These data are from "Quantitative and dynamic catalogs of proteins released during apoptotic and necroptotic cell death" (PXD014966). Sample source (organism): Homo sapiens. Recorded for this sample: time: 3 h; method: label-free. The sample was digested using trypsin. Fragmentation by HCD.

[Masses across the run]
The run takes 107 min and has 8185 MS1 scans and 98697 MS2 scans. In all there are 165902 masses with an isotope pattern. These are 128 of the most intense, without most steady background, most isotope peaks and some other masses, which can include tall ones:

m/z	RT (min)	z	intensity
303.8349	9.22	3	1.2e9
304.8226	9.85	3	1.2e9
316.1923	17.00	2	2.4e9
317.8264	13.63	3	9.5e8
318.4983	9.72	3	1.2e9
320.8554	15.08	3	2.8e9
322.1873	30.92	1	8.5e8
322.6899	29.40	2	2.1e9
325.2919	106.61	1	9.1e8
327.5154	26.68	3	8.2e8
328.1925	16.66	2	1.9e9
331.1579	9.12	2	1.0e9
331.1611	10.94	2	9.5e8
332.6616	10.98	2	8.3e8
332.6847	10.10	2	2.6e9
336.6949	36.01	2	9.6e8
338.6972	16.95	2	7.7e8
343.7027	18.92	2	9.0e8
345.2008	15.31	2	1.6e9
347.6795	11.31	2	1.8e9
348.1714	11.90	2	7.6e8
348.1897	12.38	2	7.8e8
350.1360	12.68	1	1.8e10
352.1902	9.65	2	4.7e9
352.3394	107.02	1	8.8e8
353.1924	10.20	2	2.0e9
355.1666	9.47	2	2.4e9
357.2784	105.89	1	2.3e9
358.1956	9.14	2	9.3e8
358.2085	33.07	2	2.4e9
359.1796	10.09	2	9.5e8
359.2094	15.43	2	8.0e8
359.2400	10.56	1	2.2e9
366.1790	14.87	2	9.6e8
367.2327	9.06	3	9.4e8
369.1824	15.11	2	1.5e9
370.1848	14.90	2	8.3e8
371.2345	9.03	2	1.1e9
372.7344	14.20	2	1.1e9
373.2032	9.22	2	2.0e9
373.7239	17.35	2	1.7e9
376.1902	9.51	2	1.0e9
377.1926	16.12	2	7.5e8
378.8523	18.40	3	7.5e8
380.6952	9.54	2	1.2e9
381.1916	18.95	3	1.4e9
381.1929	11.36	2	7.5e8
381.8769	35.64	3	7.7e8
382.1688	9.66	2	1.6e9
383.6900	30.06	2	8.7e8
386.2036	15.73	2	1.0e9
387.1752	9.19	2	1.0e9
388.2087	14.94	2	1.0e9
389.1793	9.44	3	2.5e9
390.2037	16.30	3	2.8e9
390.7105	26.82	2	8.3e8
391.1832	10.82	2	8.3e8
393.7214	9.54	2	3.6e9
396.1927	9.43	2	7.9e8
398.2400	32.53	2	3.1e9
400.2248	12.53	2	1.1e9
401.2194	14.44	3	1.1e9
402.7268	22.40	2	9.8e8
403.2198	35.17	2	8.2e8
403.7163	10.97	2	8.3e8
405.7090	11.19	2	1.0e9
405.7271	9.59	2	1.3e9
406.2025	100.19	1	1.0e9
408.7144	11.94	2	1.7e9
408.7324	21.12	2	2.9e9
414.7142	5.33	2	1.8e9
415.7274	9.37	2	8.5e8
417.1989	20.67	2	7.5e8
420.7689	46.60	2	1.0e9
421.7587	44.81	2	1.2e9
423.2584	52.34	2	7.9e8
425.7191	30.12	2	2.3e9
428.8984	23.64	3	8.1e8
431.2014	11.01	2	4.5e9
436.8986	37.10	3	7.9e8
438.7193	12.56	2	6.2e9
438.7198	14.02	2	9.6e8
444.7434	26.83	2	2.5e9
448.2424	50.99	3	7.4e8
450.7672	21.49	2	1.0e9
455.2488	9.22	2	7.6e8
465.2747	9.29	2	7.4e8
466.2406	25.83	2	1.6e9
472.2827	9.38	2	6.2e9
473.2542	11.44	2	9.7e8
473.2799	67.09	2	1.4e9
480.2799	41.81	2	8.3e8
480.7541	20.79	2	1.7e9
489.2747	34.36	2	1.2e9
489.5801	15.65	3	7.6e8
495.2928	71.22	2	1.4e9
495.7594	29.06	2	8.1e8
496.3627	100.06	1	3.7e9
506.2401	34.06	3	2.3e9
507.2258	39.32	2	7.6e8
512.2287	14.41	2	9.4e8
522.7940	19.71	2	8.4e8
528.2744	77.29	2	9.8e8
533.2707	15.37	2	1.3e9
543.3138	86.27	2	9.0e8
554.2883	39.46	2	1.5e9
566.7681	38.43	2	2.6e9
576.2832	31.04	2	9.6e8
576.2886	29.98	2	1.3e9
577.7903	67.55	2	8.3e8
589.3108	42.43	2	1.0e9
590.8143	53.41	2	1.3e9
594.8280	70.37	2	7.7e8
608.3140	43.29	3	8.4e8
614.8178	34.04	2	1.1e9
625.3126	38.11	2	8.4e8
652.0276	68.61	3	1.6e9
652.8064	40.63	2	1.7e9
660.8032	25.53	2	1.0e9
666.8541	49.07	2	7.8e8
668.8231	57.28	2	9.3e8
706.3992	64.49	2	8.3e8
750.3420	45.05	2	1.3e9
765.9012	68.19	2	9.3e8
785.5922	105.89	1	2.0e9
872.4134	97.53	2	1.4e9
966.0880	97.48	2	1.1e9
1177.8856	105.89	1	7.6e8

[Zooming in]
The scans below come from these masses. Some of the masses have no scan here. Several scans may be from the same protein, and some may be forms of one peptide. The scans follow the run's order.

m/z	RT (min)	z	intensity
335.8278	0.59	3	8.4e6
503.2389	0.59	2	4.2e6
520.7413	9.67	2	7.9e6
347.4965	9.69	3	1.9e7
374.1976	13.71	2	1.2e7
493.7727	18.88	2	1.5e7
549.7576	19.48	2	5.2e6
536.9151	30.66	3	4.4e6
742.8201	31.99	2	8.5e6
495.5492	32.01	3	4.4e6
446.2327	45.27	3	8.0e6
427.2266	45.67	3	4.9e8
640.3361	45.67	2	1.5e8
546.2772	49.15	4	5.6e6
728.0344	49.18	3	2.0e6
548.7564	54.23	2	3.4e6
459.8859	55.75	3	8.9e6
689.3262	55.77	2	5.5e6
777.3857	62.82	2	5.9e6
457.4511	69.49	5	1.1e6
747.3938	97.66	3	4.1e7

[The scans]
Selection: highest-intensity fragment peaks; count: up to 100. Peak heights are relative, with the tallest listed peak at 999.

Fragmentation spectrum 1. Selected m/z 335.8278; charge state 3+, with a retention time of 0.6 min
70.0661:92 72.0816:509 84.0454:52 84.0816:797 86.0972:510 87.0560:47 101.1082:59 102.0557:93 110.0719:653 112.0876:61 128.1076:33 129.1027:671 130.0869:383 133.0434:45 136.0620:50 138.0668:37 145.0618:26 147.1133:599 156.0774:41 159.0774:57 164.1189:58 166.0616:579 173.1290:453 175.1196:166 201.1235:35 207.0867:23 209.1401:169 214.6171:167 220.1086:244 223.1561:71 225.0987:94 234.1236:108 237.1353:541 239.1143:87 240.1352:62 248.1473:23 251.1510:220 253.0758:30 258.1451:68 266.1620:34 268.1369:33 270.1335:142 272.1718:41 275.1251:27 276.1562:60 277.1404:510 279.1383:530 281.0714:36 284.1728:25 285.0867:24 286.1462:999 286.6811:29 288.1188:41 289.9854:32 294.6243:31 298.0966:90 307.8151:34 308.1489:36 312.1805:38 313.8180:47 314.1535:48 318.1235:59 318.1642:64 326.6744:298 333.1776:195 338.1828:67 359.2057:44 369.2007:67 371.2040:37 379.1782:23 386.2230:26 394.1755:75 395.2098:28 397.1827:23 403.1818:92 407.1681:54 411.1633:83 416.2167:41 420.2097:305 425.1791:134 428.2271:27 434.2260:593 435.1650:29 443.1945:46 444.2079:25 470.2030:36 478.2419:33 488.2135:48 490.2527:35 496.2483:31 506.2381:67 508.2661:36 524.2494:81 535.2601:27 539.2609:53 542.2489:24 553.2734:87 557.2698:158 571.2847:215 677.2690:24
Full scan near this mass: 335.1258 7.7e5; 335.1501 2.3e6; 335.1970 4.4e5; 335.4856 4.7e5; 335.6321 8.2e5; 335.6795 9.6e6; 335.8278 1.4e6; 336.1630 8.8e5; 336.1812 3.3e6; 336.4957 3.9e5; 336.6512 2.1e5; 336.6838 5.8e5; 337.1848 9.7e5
Proposed peptide: SIC[+57.0215]HHSHK (very likely, 95%)
Assignments: {"imm(K-NH3)": 84.0816, "imm(L/I)": 86.0972, "imm(K)": 101.1082, "imm(H)": 110.0719, "y1-H2O": 129.1027, "y1-NH3": 130.0869, "imm(C(cam))": 133.0434, "y1": 147.1133, "a2": 173.1290, "b2": 201.1235, "y2-H2O": 266.1620, "y2": 284.1728, "y3": 371.2040, "y6-H2O^2": 394.1755, "y6^2": 403.1818, "y4-H2O": 490.2527, "y4": 508.2661}

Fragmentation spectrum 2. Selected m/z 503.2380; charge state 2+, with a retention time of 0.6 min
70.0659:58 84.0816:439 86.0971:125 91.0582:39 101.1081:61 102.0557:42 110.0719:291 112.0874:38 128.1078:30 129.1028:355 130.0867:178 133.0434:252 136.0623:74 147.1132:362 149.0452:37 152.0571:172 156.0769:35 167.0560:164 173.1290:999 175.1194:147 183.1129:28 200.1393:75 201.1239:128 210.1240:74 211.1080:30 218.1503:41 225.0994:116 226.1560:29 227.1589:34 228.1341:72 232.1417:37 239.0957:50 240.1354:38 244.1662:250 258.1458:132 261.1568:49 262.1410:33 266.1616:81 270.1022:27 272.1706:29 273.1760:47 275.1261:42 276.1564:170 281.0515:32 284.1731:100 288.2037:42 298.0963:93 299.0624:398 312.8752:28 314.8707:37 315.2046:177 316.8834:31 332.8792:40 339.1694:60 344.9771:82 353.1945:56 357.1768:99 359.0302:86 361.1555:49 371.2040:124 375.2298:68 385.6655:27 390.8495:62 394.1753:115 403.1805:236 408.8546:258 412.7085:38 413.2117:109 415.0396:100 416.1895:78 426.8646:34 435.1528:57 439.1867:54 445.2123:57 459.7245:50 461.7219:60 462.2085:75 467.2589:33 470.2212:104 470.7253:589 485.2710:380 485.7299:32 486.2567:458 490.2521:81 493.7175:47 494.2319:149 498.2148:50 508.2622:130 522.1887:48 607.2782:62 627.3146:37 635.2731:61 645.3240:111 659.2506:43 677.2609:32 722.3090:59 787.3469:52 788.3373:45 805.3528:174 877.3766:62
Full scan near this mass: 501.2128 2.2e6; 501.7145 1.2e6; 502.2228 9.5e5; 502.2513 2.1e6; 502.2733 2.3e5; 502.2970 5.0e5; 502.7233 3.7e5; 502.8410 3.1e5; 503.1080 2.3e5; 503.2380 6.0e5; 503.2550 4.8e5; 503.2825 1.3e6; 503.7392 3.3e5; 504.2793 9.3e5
The same neutral mass as scan 1, in a different charge state and at about the same time. The peaks in common include scan 1's b2, y1, y2, y3, y4 and y6^2.
Proposed peptide: SIC[+57.0215]HHSHK (near certain, 99%)
Assignments: {"imm(K-NH3)": 84.0816, "imm(L/I)": 86.0971, "imm(K)": 101.1081, "imm(H)": 110.0719, "y1-H2O": 129.1028, "y1-NH3": 130.0867, "imm(C(cam))": 133.0434, "y1": 147.1132, "a2": 173.1290, "b2-H2O": 183.1129, "b2": 201.1239, "y2-H2O": 266.1616, "y2": 284.1731, "y3-H2O": 353.1945, "b3": 361.1555, "y3": 371.2040, "y6-H2O^2": 394.1753, "y6^2": 403.1805, "y7^2": 459.7245, "a4": 470.2212, "y4-H2O": 490.2521, "parent-H2O^2": 494.2319, "b4": 498.2148, "y4": 508.2622, "internal C[+57.0215]HHS": 522.1887, "a5": 607.2782, "y5-H2O": 627.3146, "b5": 635.2731, "y5": 645.3240, "b6": 722.3090, "y6-H2O": 787.3469, "y6": 805.3528}

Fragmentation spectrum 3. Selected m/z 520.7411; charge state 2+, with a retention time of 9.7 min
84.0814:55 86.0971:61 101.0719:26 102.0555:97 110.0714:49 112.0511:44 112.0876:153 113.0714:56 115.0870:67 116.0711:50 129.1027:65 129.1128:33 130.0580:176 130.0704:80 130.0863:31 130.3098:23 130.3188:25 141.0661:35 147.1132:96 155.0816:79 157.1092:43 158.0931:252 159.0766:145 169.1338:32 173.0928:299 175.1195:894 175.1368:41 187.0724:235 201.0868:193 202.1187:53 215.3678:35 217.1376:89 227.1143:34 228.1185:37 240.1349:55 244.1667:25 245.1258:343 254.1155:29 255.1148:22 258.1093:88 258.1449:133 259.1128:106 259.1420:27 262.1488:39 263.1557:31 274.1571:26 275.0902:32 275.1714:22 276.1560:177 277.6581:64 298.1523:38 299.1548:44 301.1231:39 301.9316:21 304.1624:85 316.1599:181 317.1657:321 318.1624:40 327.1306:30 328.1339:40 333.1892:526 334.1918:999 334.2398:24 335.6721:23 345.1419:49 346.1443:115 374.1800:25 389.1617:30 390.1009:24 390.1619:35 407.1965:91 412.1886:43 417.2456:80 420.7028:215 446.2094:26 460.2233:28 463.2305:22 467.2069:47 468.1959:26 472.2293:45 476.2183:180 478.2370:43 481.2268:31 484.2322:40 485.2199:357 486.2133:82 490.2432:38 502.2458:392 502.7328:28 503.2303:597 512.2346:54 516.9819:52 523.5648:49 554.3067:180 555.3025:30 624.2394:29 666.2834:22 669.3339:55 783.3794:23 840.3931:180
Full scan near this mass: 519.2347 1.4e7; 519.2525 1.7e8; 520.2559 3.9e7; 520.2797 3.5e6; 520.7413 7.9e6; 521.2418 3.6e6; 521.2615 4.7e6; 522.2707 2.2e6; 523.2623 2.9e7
Proposed peptide: AEGNDHIER (near certain, 99%)
Assignments: {"imm(L/I)": 86.0971, "imm(E)": 102.0555, "imm(H)": 110.0714, "imm(R-NH3)": 112.0876, "imm(R)": 129.1128, "y1-H2O": 157.1092, "y1-NH3": 158.0931, "a2": 173.0928, "y1": 175.1195, "b2": 201.0868, "b3": 258.1093, "y4^2": 277.6581, "y2": 304.1624, "y7-NH3^2": 412.1886, "y3": 417.2456, "y7^2": 420.7028, "y8-H2O^2": 476.2183, "y8^2": 485.2199, "parent-NH3^2": 512.2346, "y4": 554.3067, "b6": 624.2394, "y5": 669.3339, "y6": 783.3794, "y7": 840.3931}

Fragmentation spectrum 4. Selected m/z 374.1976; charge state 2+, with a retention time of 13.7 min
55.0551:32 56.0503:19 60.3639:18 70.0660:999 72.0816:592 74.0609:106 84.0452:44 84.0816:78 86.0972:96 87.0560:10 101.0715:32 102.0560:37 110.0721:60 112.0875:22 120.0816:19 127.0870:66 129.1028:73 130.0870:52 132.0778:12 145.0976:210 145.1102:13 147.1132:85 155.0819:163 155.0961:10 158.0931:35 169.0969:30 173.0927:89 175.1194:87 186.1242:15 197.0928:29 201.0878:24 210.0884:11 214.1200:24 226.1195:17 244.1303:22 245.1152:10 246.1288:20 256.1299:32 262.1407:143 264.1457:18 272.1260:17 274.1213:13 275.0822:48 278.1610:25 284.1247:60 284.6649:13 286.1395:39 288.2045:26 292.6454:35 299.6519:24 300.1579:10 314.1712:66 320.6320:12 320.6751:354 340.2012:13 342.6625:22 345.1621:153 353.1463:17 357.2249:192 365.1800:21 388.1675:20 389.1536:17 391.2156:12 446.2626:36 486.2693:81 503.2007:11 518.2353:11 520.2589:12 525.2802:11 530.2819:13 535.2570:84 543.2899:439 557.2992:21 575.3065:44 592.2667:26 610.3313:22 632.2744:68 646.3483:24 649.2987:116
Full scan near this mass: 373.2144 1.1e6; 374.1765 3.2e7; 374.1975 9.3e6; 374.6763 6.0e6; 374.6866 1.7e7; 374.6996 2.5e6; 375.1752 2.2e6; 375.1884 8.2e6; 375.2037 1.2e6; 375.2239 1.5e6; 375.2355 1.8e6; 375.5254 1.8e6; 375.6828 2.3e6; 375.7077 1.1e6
Proposed peptide: TAEALDK (near certain, 98%)
Assignments: {"a1": 74.0609, "imm(E-H2O)": 84.0452, "imm(K-NH3)": 84.0816, "imm(L/I)": 86.0972, "imm(E)": 102.0560, "y1-H2O": 129.1028, "y1-NH3": 130.0870, "a2": 145.0976, "y1": 147.1132, "b2-H2O": 155.0819, "b2": 173.0927, "y2-H2O": 244.1303, "y2-NH3": 245.1152, "y2": 262.1407, "internal AEA": 272.1260, "b3-H2O": 284.1247, "internal ALD": 300.1579, "internal EAL": 314.1712, "y4": 446.2626, "y5-H2O": 557.2992, "y5": 575.3065, "y6": 646.3483}

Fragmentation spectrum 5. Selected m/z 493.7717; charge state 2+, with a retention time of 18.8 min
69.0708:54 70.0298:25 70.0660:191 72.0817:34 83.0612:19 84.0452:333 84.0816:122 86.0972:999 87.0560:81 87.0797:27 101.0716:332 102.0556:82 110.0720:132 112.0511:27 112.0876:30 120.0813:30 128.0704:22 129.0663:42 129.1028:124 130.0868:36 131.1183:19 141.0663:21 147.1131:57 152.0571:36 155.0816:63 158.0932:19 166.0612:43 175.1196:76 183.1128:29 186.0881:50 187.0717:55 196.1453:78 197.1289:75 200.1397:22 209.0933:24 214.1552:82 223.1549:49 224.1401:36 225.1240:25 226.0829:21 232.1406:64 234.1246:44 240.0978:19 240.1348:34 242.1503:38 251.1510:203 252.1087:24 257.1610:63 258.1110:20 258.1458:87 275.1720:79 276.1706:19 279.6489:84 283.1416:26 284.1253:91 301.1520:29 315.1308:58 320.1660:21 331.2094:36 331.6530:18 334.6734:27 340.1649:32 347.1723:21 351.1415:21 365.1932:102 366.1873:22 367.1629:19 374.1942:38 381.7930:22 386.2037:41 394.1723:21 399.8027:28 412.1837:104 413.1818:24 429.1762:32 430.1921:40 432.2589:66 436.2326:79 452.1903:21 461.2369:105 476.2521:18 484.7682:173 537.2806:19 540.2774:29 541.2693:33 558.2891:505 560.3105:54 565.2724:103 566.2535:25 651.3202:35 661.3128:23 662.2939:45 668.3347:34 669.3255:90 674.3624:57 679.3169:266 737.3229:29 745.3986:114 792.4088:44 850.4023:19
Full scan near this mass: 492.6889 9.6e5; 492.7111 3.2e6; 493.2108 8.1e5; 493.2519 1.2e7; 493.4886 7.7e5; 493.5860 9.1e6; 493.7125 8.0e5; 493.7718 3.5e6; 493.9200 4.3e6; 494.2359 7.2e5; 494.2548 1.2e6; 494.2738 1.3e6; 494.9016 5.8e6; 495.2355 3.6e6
Proposed peptide: QLANQTVGR (near certain, 99%)
Assignments: {"imm(V)": 72.0817, "imm(Q-NH3)": 84.0452, "imm(L/I)": 86.0972, "imm(N)": 87.0560, "a1": 101.0716, "imm(R-NH3)": 112.0876, "y1-NH3": 158.0932, "y1": 175.1196, "a2": 214.1552, "b2-H2O": 224.1401, "b2-NH3": 225.1240, "y2": 232.1406, "internal TVG-H2O": 240.1348, "b2": 242.1503, "internal TVG": 258.1458, "y3": 331.2094, "internal QTVG": 386.2037, "y4": 432.2589, "parent-H2O^2": 484.7682, "b5-H2O": 537.2806, "y5": 560.3105, "y6": 674.3624, "y7": 745.3986}
Probable second peptide in the scan: IHNAENIQPGEQK/3 at m/z 493.25, with y1 147.1131, b2 251.1510, y2 275.1720, b3 365.1932, b4 436.2326, y4 461.2369, y5 558.2891, b5 565.2724, b6 679.3169

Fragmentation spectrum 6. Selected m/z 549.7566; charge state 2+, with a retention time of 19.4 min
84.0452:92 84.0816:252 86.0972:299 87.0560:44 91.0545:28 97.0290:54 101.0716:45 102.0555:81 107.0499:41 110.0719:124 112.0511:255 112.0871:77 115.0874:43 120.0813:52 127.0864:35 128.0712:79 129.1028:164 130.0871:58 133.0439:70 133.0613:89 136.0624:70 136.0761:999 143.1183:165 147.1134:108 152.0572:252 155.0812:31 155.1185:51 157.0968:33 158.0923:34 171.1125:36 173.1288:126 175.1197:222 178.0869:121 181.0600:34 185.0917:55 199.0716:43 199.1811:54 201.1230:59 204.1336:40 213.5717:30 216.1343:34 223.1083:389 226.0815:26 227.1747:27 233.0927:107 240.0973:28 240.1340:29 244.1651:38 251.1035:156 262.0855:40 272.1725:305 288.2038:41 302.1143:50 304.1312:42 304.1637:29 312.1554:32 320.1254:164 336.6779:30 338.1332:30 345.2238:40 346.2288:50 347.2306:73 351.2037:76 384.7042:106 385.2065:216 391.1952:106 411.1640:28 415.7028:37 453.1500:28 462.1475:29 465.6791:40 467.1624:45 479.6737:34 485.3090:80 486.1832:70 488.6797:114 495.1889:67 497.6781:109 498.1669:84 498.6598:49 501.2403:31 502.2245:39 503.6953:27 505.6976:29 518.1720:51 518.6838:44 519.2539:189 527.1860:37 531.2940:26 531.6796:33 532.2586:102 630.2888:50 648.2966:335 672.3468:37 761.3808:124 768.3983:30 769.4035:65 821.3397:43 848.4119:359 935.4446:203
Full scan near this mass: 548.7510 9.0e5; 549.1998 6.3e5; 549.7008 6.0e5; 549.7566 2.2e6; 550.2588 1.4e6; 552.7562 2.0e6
Proposed peptide: YSSLEQSER (near certain, 99%)
Assignments: {"imm(E-H2O)": 84.0452, "imm(L/I)": 86.0972, "imm(Q)": 101.0716, "imm(E)": 102.0555, "imm(R-NH3)": 112.0871, "imm(Y)": 136.0761, "y1-NH3": 158.0923, "internal SL-CO": 173.1288, "y1": 175.1197, "internal SL": 201.1230, "a2": 223.1083, "b2-H2O": 233.0927, "b2": 251.1035, "y2": 304.1637, "b3-H2O": 320.1254, "b3": 338.1332, "y3": 391.1952, "y7-H2O^2": 415.7028, "y4-H2O": 501.2403, "y4-NH3": 502.2245, "y4": 519.2539, "y5-H2O": 630.2888, "y5": 648.2966, "y6": 761.3808, "y7": 848.4119, "y8": 935.4446}

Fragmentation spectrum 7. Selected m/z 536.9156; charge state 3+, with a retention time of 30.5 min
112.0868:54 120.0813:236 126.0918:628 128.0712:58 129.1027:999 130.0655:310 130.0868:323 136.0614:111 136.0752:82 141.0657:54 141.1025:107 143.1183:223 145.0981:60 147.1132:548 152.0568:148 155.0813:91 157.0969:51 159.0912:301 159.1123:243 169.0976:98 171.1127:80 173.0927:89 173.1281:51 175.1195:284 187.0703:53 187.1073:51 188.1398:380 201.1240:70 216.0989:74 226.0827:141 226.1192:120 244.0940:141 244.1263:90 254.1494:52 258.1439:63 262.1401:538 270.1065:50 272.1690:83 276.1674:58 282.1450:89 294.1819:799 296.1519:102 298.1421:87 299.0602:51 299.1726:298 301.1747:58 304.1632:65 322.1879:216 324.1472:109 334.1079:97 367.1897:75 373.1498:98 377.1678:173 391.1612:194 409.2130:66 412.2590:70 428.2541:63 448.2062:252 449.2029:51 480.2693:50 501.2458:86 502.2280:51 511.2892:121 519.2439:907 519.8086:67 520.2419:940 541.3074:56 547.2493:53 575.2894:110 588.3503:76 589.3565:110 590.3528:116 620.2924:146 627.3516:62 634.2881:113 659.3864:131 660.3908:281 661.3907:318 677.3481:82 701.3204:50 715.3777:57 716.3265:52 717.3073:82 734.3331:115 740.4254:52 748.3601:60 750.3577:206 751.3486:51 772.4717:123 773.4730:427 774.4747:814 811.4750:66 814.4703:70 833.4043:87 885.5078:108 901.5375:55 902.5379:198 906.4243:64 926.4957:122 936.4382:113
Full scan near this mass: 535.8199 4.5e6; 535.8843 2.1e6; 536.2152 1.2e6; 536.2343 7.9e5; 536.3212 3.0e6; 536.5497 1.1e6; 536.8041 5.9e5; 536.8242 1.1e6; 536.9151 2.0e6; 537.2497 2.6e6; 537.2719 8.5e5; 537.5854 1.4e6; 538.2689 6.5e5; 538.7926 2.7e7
Proposed peptide: KLGEM[+15.9949]WNNTAADDK (near certain, 99%)
Assignments: {"y1-H2O": 129.1027, "y1-NH3": 130.0868, "b3-H2O^2": 141.1025, "y1": 147.1132, "imm(W)": 159.0912, "y2-H2O": 244.1263, "y2": 262.1401, "internal GEM[+15.9949]": 334.1079, "y3": 377.1678, "b4": 428.2541, "y4": 448.2062, "b5-CH4SO": 511.2892, "y5": 519.2439, "b5": 575.2894, "y6": 620.2924, "y7-H2O": 716.3265, "y7-NH3": 717.3073, "y7": 734.3331}

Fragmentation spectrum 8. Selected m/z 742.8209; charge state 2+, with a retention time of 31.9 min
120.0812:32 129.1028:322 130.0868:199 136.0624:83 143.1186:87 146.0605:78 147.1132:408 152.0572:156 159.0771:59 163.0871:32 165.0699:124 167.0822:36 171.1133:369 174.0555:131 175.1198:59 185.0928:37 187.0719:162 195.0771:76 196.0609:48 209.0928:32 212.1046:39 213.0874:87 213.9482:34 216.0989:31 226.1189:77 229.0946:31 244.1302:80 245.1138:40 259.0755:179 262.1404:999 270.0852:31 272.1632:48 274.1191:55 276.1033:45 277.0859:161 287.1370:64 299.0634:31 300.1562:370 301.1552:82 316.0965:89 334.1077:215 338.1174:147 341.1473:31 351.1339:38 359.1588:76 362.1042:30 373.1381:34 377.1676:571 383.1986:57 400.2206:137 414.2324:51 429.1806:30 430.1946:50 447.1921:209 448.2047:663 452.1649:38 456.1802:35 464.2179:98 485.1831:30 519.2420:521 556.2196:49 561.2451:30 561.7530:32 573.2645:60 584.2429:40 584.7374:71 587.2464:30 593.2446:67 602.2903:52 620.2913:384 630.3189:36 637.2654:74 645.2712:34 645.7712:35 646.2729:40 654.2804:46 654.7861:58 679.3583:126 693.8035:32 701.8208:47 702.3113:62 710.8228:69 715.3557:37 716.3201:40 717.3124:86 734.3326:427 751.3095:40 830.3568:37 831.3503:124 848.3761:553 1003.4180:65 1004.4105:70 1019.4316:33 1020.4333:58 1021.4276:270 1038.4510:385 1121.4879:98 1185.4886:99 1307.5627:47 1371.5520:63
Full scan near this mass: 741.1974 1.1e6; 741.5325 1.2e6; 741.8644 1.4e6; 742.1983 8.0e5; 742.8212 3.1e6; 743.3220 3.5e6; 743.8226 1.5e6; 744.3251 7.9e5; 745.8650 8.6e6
Compared with scan 7, the neutral mass is about 124.10 Da lighter. Recurring here: scan 7's y1, y2, y3, y4, y5, y6 and y7.
Proposed peptide: LGEM[+15.9949]W[+3.9949]NNTAADDK (very likely, 90%)
Assignments: {"y1-H2O": 129.1028, "y1-NH3": 130.0868, "a2": 143.1186, "y1": 147.1132, "internal GE-CO": 159.0771, "b2": 171.1133, "internal GE": 187.0719, "internal NT": 216.0989, "internal NN": 229.0946, "y2-H2O": 244.1302, "y2-NH3": 245.1138, "internal EM[+15.9949]-H2O": 259.0755, "y2": 262.1404, "a3": 272.1632, "internal EM[+15.9949]": 277.0859, "internal NTA": 287.1370, "b3": 300.1562, "internal GEM[+15.9949]-H2O": 316.0965, "internal GEM[+15.9949]": 334.1077, "internal M[+15.9949]W[+3.9949]": 338.1174, "y3-H2O": 359.1588, "internal AADD": 373.1381, "y3": 377.1676, "b4-H2O": 429.1806, "y4-H2O": 430.1946, "b4": 447.1921, "y4": 448.2047, "y5": 519.2420, "y10-CH4SO^2": 561.2451, "b5-CH4SO": 573.2645, "y10-H2O^2": 584.2429, "y10-NH3^2": 584.7374, "y10^2": 593.2446, "y6": 620.2913, "b5": 637.2654, "parent-CH4SO^2": 710.8228, "y7-H2O": 716.3201, "y7-NH3": 717.3124, "y7": 734.3326, "b6": 751.3095, "y8-NH3": 831.3503, "y8": 848.3761, "b9-H2O": 1019.4316, "y9-H2O": 1020.4333, "y9-NH3": 1021.4276, "y9": 1038.4510, "y10-CH4SO": 1121.4879, "y10": 1185.4886, "y12": 1371.5520}

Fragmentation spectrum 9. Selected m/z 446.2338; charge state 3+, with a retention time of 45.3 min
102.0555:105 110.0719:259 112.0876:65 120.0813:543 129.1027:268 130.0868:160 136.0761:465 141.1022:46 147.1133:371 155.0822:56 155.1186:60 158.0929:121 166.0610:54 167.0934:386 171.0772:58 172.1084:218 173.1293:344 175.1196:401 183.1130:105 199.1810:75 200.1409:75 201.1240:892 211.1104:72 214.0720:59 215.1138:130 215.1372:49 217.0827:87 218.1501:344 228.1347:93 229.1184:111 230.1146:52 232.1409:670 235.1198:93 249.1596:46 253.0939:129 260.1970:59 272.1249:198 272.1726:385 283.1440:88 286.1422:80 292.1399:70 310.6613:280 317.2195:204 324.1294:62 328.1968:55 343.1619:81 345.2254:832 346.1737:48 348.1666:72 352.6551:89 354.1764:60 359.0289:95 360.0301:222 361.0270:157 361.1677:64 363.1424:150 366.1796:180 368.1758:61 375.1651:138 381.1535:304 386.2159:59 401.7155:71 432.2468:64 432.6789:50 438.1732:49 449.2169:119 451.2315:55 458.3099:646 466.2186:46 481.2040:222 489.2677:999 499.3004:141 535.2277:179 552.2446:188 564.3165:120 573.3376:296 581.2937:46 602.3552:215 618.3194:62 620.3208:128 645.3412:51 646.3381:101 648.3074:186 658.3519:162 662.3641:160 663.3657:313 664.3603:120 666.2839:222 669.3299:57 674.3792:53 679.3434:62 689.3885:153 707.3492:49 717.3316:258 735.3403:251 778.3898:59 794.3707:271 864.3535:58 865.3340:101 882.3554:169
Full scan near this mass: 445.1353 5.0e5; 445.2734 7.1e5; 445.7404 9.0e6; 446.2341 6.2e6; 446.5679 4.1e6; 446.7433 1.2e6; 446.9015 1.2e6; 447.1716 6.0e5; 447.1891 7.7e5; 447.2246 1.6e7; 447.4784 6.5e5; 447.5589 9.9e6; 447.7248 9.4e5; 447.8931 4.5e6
Proposed peptide: GEH[+57.0215]PGLSIGDVAK (toss-up, 45%); else [+57.0215]-GEHPGLSIGDVAK (long shot, 25%)
Same sequence; the site is what is uncertain.
Assignments, taking the likeliest candidate: {"imm(E)": 102.0555, "imm(H)": 110.0719, "y1-H2O": 129.1027, "y1-NH3": 130.0868, "y1": 147.1133, "y2-H2O": 200.1409, "y2-NH3": 201.1240, "y2": 218.1501, "internal GDV": 272.1249, "internal IGD": 286.1422, "y3": 317.2195, "internal GDVA": 343.1619, "b3-H2O": 363.1424, "b7^2": 368.1758, "b3": 381.1535, "y4": 432.2468, "y5": 489.2677, "b5": 535.2277, "y6": 602.3552, "a6": 620.3208, "b6": 648.3074, "y7": 689.3885, "a7": 707.3492, "b7-H2O": 717.3316, "b7": 735.3403}

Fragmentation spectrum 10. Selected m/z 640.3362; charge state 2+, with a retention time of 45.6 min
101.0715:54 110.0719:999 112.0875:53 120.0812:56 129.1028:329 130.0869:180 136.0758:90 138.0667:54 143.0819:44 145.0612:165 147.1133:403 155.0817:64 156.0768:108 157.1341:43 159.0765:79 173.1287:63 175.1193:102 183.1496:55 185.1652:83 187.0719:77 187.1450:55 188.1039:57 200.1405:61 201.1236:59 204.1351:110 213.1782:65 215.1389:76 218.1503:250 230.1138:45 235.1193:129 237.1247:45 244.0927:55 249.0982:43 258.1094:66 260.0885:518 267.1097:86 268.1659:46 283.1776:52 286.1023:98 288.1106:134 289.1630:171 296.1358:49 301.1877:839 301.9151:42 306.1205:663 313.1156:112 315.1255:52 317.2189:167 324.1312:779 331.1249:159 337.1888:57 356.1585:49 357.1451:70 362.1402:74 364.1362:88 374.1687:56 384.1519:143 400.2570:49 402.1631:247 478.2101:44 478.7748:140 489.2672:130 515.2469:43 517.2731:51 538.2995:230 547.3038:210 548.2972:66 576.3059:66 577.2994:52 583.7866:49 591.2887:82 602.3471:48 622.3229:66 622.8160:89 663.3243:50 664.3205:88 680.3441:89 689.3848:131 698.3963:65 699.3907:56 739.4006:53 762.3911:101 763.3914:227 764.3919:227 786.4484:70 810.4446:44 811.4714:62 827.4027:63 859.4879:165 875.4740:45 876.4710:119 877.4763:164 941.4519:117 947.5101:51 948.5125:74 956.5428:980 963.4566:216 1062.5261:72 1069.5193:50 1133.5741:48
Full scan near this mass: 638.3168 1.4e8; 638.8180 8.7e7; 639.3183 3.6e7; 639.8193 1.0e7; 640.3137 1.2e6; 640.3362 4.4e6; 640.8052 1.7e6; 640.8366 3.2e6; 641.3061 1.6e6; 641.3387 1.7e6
Proposed peptide: GEHPGLSIGDVAK (near certain, 99%)
Assignments: {"imm(H)": 110.0719, "y1-H2O": 129.1028, "y1-NH3": 130.0869, "y1": 147.1133, "internal PG": 155.0817, "a2": 159.0765, "b2": 187.0719, "y2-H2O": 200.1405, "y2-NH3": 201.1236, "y2": 218.1503, "internal HP": 235.1193, "internal EH-H2O": 249.0982, "internal EH": 267.1097, "internal PGL": 268.1659, "a3": 296.1358, "b3-H2O": 306.1205, "y3": 317.2189, "b3": 324.1312, "b5": 478.2101, "y10^2": 478.7748, "y5": 489.2672, "y11-H2O^2": 538.2995, "y11^2": 547.3038, "b6": 591.2887, "y6": 602.3471, "y7": 689.3848, "y9": 859.4879, "y10": 956.5428, "b10": 963.4566, "b11": 1062.5261}

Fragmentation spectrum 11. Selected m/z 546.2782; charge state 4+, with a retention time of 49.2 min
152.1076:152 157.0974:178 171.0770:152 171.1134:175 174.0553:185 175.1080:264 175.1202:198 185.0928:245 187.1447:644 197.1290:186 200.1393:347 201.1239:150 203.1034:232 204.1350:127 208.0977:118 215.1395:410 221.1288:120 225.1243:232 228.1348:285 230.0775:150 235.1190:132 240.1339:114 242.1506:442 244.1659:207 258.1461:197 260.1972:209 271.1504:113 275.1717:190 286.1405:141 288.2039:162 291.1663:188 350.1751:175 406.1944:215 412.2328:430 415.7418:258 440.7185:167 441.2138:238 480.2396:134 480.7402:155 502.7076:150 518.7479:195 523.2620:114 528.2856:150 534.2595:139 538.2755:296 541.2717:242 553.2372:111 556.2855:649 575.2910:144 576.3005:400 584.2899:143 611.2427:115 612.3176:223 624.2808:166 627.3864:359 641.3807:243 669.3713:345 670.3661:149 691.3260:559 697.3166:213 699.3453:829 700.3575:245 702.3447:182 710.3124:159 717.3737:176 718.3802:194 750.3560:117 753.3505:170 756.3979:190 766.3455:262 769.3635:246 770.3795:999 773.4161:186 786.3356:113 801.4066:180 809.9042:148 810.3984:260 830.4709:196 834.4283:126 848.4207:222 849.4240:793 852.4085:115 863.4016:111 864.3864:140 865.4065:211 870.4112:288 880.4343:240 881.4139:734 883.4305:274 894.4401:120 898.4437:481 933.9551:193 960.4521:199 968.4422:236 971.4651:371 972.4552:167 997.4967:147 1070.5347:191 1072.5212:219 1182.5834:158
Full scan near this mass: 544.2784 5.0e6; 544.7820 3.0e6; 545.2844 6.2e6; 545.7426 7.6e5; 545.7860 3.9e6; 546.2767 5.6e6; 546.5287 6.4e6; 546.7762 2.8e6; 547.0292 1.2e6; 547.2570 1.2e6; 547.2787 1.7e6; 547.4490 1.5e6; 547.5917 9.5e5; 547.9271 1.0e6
Proposed peptide: ITTTFGEHLNAVQASAEHQK (near certain, 99%)
Assignments: {"a2": 187.1447, "b2-H2O": 197.1290, "b2": 215.1395, "y2-NH3": 258.1461, "y2": 275.1717, "y6^2": 350.1751, "y3": 412.2328, "y8-H2O^2": 440.7185, "y8-NH3^2": 441.2138, "y4-H2O": 523.2620, "y4": 541.2717, "b11-H2O^2": 584.2899, "y5": 612.3176, "y6": 699.3453, "b7": 750.3560, "y7-NH3": 753.3505, "y7": 770.3795, "y15^2": 809.9042, "y8-H2O": 880.4343, "y8-NH3": 881.4139, "y16^2": 883.4305, "y8": 898.4437, "y17^2": 933.9551, "y9": 997.4967, "y11": 1182.5834}

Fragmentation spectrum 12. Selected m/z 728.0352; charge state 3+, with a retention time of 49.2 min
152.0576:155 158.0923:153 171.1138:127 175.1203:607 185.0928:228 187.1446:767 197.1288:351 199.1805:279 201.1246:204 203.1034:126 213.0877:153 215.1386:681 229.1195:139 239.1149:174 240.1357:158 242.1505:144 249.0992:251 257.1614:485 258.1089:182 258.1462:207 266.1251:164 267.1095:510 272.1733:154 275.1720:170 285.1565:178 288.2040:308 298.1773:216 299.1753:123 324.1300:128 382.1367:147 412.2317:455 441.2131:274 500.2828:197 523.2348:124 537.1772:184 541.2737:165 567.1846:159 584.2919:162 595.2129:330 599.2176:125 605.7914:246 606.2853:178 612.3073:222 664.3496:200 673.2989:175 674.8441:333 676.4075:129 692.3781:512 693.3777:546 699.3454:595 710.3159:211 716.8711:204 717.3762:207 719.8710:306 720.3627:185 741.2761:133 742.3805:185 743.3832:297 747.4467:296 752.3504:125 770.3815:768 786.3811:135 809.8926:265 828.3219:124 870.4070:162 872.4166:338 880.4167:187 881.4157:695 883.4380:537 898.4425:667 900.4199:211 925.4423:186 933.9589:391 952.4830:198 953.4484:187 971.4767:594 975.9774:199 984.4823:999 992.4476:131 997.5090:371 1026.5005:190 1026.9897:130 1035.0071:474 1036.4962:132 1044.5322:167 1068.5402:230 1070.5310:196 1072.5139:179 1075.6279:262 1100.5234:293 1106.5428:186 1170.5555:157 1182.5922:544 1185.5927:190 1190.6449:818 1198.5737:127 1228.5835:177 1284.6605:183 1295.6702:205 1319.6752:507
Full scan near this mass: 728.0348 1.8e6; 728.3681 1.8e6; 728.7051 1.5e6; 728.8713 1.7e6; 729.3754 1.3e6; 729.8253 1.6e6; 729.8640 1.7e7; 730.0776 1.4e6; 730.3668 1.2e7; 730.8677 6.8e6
Same neutral mass as scan 11, in a different charge state and at about the same time. The peaks in common include scan 11's y6, y7, y8, y9, y11, y15^2, y16^2 and y17^2.
Proposed peptide: ITTTFGEHLNAVQASAEHQK (near certain, 99%)
Assignments: {"internal AV": 171.1138, "internal TT-H2O": 185.0928, "a2": 187.1446, "b2-H2O": 197.1288, "internal TT": 203.1034, "b2": 215.1386, "internal EH-CO": 239.1149, "internal EH-H2O": 249.0992, "y2-H2O": 257.1614, "y2-NH3": 258.1462, "internal HQ": 266.1251, "internal EH": 267.1095, "y2": 275.1720, "internal NAV": 285.1565, "b3-H2O": 298.1773, "internal GEH": 324.1300, "y3": 412.2317, "y8-NH3^2": 441.2131, "y4": 541.2737, "b11-H2O^2": 584.2919, "y5": 612.3073, "y6": 699.3454, "y13^2": 716.8711, "y13^2+i": 717.3762, "b14^2": 742.3805, "y7": 770.3815, "y15^2": 809.8926, "y8-NH3": 881.4157, "y16^2": 883.4380, "y8": 898.4425, "y17-NH3^2": 925.4423, "y17^2": 933.9589, "y18-NH3^2": 975.9774, "y18^2": 984.4823, "y9": 997.5090, "y19-NH3^2": 1026.5005, "y19^2": 1035.0071, "y10": 1068.5402, "y11": 1182.5922, "b11": 1185.5927, "b12": 1284.6605, "y12": 1295.6702}

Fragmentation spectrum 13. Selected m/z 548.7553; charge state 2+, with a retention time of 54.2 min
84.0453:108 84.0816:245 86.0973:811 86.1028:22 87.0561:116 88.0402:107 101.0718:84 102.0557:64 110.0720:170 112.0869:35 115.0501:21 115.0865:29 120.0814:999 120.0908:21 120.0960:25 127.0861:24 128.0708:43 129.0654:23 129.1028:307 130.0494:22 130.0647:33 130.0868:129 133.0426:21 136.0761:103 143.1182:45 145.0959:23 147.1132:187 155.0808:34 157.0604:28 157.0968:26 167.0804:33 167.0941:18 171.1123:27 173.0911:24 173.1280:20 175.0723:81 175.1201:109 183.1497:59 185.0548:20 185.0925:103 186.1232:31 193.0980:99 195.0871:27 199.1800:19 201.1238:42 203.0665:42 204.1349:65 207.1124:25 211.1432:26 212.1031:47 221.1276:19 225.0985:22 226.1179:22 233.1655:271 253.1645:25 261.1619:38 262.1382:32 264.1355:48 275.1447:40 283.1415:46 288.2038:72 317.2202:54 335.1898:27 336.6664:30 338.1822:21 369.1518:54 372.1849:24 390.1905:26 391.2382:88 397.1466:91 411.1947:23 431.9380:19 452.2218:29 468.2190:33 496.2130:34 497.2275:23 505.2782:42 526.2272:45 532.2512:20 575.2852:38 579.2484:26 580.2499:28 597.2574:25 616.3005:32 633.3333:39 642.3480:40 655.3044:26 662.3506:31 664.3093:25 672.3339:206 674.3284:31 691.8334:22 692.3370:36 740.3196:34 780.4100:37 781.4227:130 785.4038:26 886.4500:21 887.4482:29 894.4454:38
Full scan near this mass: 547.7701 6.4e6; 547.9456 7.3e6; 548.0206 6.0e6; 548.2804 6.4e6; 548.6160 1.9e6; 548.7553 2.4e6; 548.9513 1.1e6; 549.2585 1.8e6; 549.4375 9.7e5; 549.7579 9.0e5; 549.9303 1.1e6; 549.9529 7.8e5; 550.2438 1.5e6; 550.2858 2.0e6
Proposed peptide: DSNFQNPFK (near certain, 99%)
Assignments: {"imm(Q-NH3)": 84.0453, "imm(K-NH3)": 84.0816, "imm(N)": 87.0561, "a1": 88.0402, "imm(Q)": 101.0718, "imm(F)": 120.0814, "y1-H2O": 129.1028, "y1-NH3": 130.0868, "y1": 147.1132, "a2": 175.0723, "b2-H2O": 185.0548, "b2": 203.0665, "y3": 391.2382, "y4": 505.2782, "y5-NH3": 616.3005, "y5": 633.3333, "y6": 780.4100, "y7": 894.4454}

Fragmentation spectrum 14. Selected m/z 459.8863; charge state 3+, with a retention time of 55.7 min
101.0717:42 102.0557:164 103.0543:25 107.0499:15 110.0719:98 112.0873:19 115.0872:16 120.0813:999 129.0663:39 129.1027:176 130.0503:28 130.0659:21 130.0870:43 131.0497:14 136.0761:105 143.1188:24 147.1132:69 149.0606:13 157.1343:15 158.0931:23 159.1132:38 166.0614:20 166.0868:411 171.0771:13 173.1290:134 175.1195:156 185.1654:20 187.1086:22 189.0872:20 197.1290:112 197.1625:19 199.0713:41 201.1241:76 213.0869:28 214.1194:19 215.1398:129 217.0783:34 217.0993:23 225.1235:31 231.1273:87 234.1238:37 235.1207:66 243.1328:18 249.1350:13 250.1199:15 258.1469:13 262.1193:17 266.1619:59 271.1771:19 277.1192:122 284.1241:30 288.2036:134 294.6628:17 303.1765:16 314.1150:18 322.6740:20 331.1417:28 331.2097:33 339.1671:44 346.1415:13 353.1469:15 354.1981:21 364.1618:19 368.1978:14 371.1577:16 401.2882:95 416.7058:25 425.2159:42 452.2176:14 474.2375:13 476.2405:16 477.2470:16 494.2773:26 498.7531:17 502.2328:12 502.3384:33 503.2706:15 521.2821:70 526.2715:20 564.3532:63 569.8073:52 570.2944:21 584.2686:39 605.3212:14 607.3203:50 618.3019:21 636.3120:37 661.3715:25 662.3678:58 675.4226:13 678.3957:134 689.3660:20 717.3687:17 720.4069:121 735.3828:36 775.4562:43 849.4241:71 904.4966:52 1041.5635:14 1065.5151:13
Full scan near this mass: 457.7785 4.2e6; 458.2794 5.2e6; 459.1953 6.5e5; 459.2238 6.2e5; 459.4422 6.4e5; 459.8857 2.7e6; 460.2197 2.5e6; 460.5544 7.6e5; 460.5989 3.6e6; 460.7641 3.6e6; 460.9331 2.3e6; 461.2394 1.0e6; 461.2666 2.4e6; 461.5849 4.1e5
Proposed peptide: KHPDASVNFSEF (near certain, 99%)
Assignments: {"imm(E)": 102.0557, "imm(H)": 110.0719, "imm(F)": 120.0813, "y1": 166.0868, "b2-NH3": 249.1350, "internal ASV": 258.1469, "b2": 266.1619, "y2-H2O": 277.1192, "internal PDA": 284.1241, "b7^2": 368.1978, "internal PDAS": 371.1577, "b8-NH3^2": 416.7058, "b8^2": 425.2159, "b9^2": 498.7531, "internal PDASVN": 584.2686, "b6-H2O": 618.3019, "b6": 636.3120, "b7-H2O": 717.3687, "b7": 735.3828, "b8": 849.4241, "b10-H2O": 1065.5151}

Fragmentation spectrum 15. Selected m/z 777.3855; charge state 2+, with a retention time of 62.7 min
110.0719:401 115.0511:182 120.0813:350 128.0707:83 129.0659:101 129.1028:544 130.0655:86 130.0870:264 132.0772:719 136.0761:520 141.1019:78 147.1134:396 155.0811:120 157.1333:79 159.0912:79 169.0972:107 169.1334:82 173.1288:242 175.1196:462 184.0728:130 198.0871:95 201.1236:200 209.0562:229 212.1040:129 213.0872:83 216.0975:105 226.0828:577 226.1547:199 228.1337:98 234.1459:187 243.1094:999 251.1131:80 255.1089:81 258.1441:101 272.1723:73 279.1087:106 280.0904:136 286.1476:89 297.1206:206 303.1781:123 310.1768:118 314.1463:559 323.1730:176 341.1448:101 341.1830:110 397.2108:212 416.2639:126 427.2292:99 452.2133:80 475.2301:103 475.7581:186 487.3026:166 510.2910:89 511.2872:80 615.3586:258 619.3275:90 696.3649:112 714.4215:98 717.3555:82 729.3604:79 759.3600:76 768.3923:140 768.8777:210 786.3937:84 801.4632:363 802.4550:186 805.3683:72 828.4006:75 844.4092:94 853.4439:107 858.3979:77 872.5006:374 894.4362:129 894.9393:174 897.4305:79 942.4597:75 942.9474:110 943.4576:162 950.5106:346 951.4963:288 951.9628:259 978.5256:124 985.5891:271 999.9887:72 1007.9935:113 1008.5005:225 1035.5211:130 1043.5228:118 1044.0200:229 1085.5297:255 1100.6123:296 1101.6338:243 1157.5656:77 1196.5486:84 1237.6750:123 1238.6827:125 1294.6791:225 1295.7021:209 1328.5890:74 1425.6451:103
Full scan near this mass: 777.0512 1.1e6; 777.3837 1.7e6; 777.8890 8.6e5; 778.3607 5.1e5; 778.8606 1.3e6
Proposed peptide: KPDQPYEWLSYK (near certain, 99%)
Assignments: {"y1-H2O": 129.1028, "y1-NH3": 130.0870, "imm(Y)": 136.0761, "y1": 147.1134, "imm(W)": 159.0912, "b2": 226.1547, "y2": 310.1768, "b3-H2O": 323.1730, "b3": 341.1830, "y3": 397.2108, "b4-NH3": 452.2133, "y4": 510.2910, "y5": 696.3649, "b6": 729.3604, "parent-H2O^2": 768.3923, "parent-NH3^2": 768.8777, "b7": 858.3979, "y8": 1085.5297, "b9": 1157.5656, "y9-NH3": 1196.5486}
Probable second peptide in the scan: NQALNTDNYGHDLASVQALQR/3 at m/z 776.72, with y1 175.1196, b2 243.1094, y2 303.1781, b3 314.1463, y3 416.2639, b4 427.2292, y4 487.3026, y5 615.3586, y6 714.4215, y7 801.4632, y8 872.5006, y10 1100.6123, y12 1294.6791

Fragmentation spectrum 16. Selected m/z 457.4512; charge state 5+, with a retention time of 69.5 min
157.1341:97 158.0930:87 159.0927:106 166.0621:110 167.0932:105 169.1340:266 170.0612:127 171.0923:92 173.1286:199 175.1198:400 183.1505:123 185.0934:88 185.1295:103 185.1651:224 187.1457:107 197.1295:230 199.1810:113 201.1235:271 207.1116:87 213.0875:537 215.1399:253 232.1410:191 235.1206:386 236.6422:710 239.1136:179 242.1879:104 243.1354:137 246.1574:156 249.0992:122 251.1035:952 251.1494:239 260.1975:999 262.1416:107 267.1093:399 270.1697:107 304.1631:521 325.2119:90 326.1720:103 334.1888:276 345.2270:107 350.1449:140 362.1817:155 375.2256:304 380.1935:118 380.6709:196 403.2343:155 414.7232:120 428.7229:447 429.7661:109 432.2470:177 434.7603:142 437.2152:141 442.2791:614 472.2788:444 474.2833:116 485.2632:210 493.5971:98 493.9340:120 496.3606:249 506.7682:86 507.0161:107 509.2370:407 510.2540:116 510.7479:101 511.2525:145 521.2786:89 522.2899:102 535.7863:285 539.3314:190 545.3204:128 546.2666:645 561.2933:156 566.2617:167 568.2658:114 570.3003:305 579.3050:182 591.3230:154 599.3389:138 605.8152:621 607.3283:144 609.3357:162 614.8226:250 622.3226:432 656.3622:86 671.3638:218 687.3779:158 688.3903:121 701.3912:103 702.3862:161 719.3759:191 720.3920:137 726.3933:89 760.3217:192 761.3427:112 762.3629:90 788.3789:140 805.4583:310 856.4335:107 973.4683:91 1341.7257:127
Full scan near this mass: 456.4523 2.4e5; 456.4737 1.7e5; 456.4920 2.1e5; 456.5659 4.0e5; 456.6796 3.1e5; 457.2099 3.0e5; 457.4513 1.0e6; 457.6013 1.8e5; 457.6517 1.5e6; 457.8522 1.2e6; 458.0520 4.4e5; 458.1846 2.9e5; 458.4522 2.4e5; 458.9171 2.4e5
Proposed peptide: HELELPHLTSALHPVHPDIK (near certain, 99%)
Assignments: {"y4^2": 236.6422, "a2": 239.1136, "y2-H2O": 242.1879, "b2-H2O": 249.0992, "y2": 260.1975, "b2": 267.1093, "internal PDI": 326.1720, "internal HPV": 334.1888, "internal HPD": 350.1449, "b3-H2O": 362.1817, "y3": 375.2256, "b3": 380.1935, "y7^2": 403.2343, "b7^2": 428.7229, "y4": 472.2788, "b8^2": 485.2632, "b13^3": 493.5971, "b13^3+i": 493.9340, "b4": 509.2370, "y14^3": 522.2899, "b9^2": 535.7863, "internal PVHPD": 546.2666, "b10-H2O^2": 570.3003, "b10^2": 579.3050, "y5-H2O": 591.3230, "b11-H2O^2": 605.8152, "y5": 609.3357, "b11^2": 614.8226, "b5": 622.3226, "b12^2": 671.3638, "b6": 719.3759, "y7": 805.4583, "b7": 856.4335, "b12": 1341.7257}

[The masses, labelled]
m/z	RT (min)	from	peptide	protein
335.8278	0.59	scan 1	SIC[+57.0215]HHSHK	ARHGAP17
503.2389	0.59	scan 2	SIC[+57.0215]HHSHK	ARHGAP17
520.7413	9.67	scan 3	AEGNDHIER	NOMO1 (or a close relative)
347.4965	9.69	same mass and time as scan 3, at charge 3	AEGNDHIER	NOMO1 (or a close relative)
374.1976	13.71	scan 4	TAEALDK	ACSL1
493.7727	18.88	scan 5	QLANQTVGR	ARHGAP17 (or a close relative)
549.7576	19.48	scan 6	YSSLEQSER	SNUPN
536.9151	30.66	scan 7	KLGEM[+15.9949]WNNTAADDK	HMGB1 (or a close relative)
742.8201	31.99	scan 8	LGEM[+15.9949]W[+3.9949]NNTAADDK	HMGB1 (or a close relative)
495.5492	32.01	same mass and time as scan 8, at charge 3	LGEM[+15.9949]W[+3.9949]NNTAADDK	HMGB1 (or a close relative)
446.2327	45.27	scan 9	GEH[+57.0215]PGLSIGDVAK (only a guess)	HMGB1 (or a close relative), if the peptide is right
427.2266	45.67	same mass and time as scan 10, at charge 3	GEHPGLSIGDVAK	HMGB1 (or a close relative)
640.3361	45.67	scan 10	GEHPGLSIGDVAK	HMGB1 (or a close relative)
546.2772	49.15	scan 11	ITTTFGEHLNAVQASAEHQK	NDC1
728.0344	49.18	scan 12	ITTTFGEHLNAVQASAEHQK	NDC1
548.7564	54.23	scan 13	DSNFQNPFK	CCDC134
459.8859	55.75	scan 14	KHPDASVNFSEF	HMGB1
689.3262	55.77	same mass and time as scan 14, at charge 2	KHPDASVNFSEF	HMGB1
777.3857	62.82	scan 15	KPDQPYEWLSYK	ACSL1
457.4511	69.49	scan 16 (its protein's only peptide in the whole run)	HELELPHLTSALHPVHPDIK	PIAS1 (rests on one peptide)
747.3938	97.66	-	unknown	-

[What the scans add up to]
- Scans 1, 2 and 5: 2 peptides of Rho GTPase-activating protein 17 (ARHGAP17, Q68EM7). These scans cover residues 10-18 and 41-48 of its 881 residues. 1 of the peptides could also come from a close relative.
- Scans 4 and 15: 2 peptides of Long-chain-fatty-acid--CoA ligase 1 (ACSL1, P33121). These scans cover residues 113-124 and 526-532 of its 698 residues.
- Scans 7, 8, 10 and 14: 4 peptides of High mobility group protein B1 (HMGB1, P09429). These scans cover residues 30-41 and 115-141 of its 215 residues. 3 of the peptides could also come from a close relative. Scan 9 may belong here too.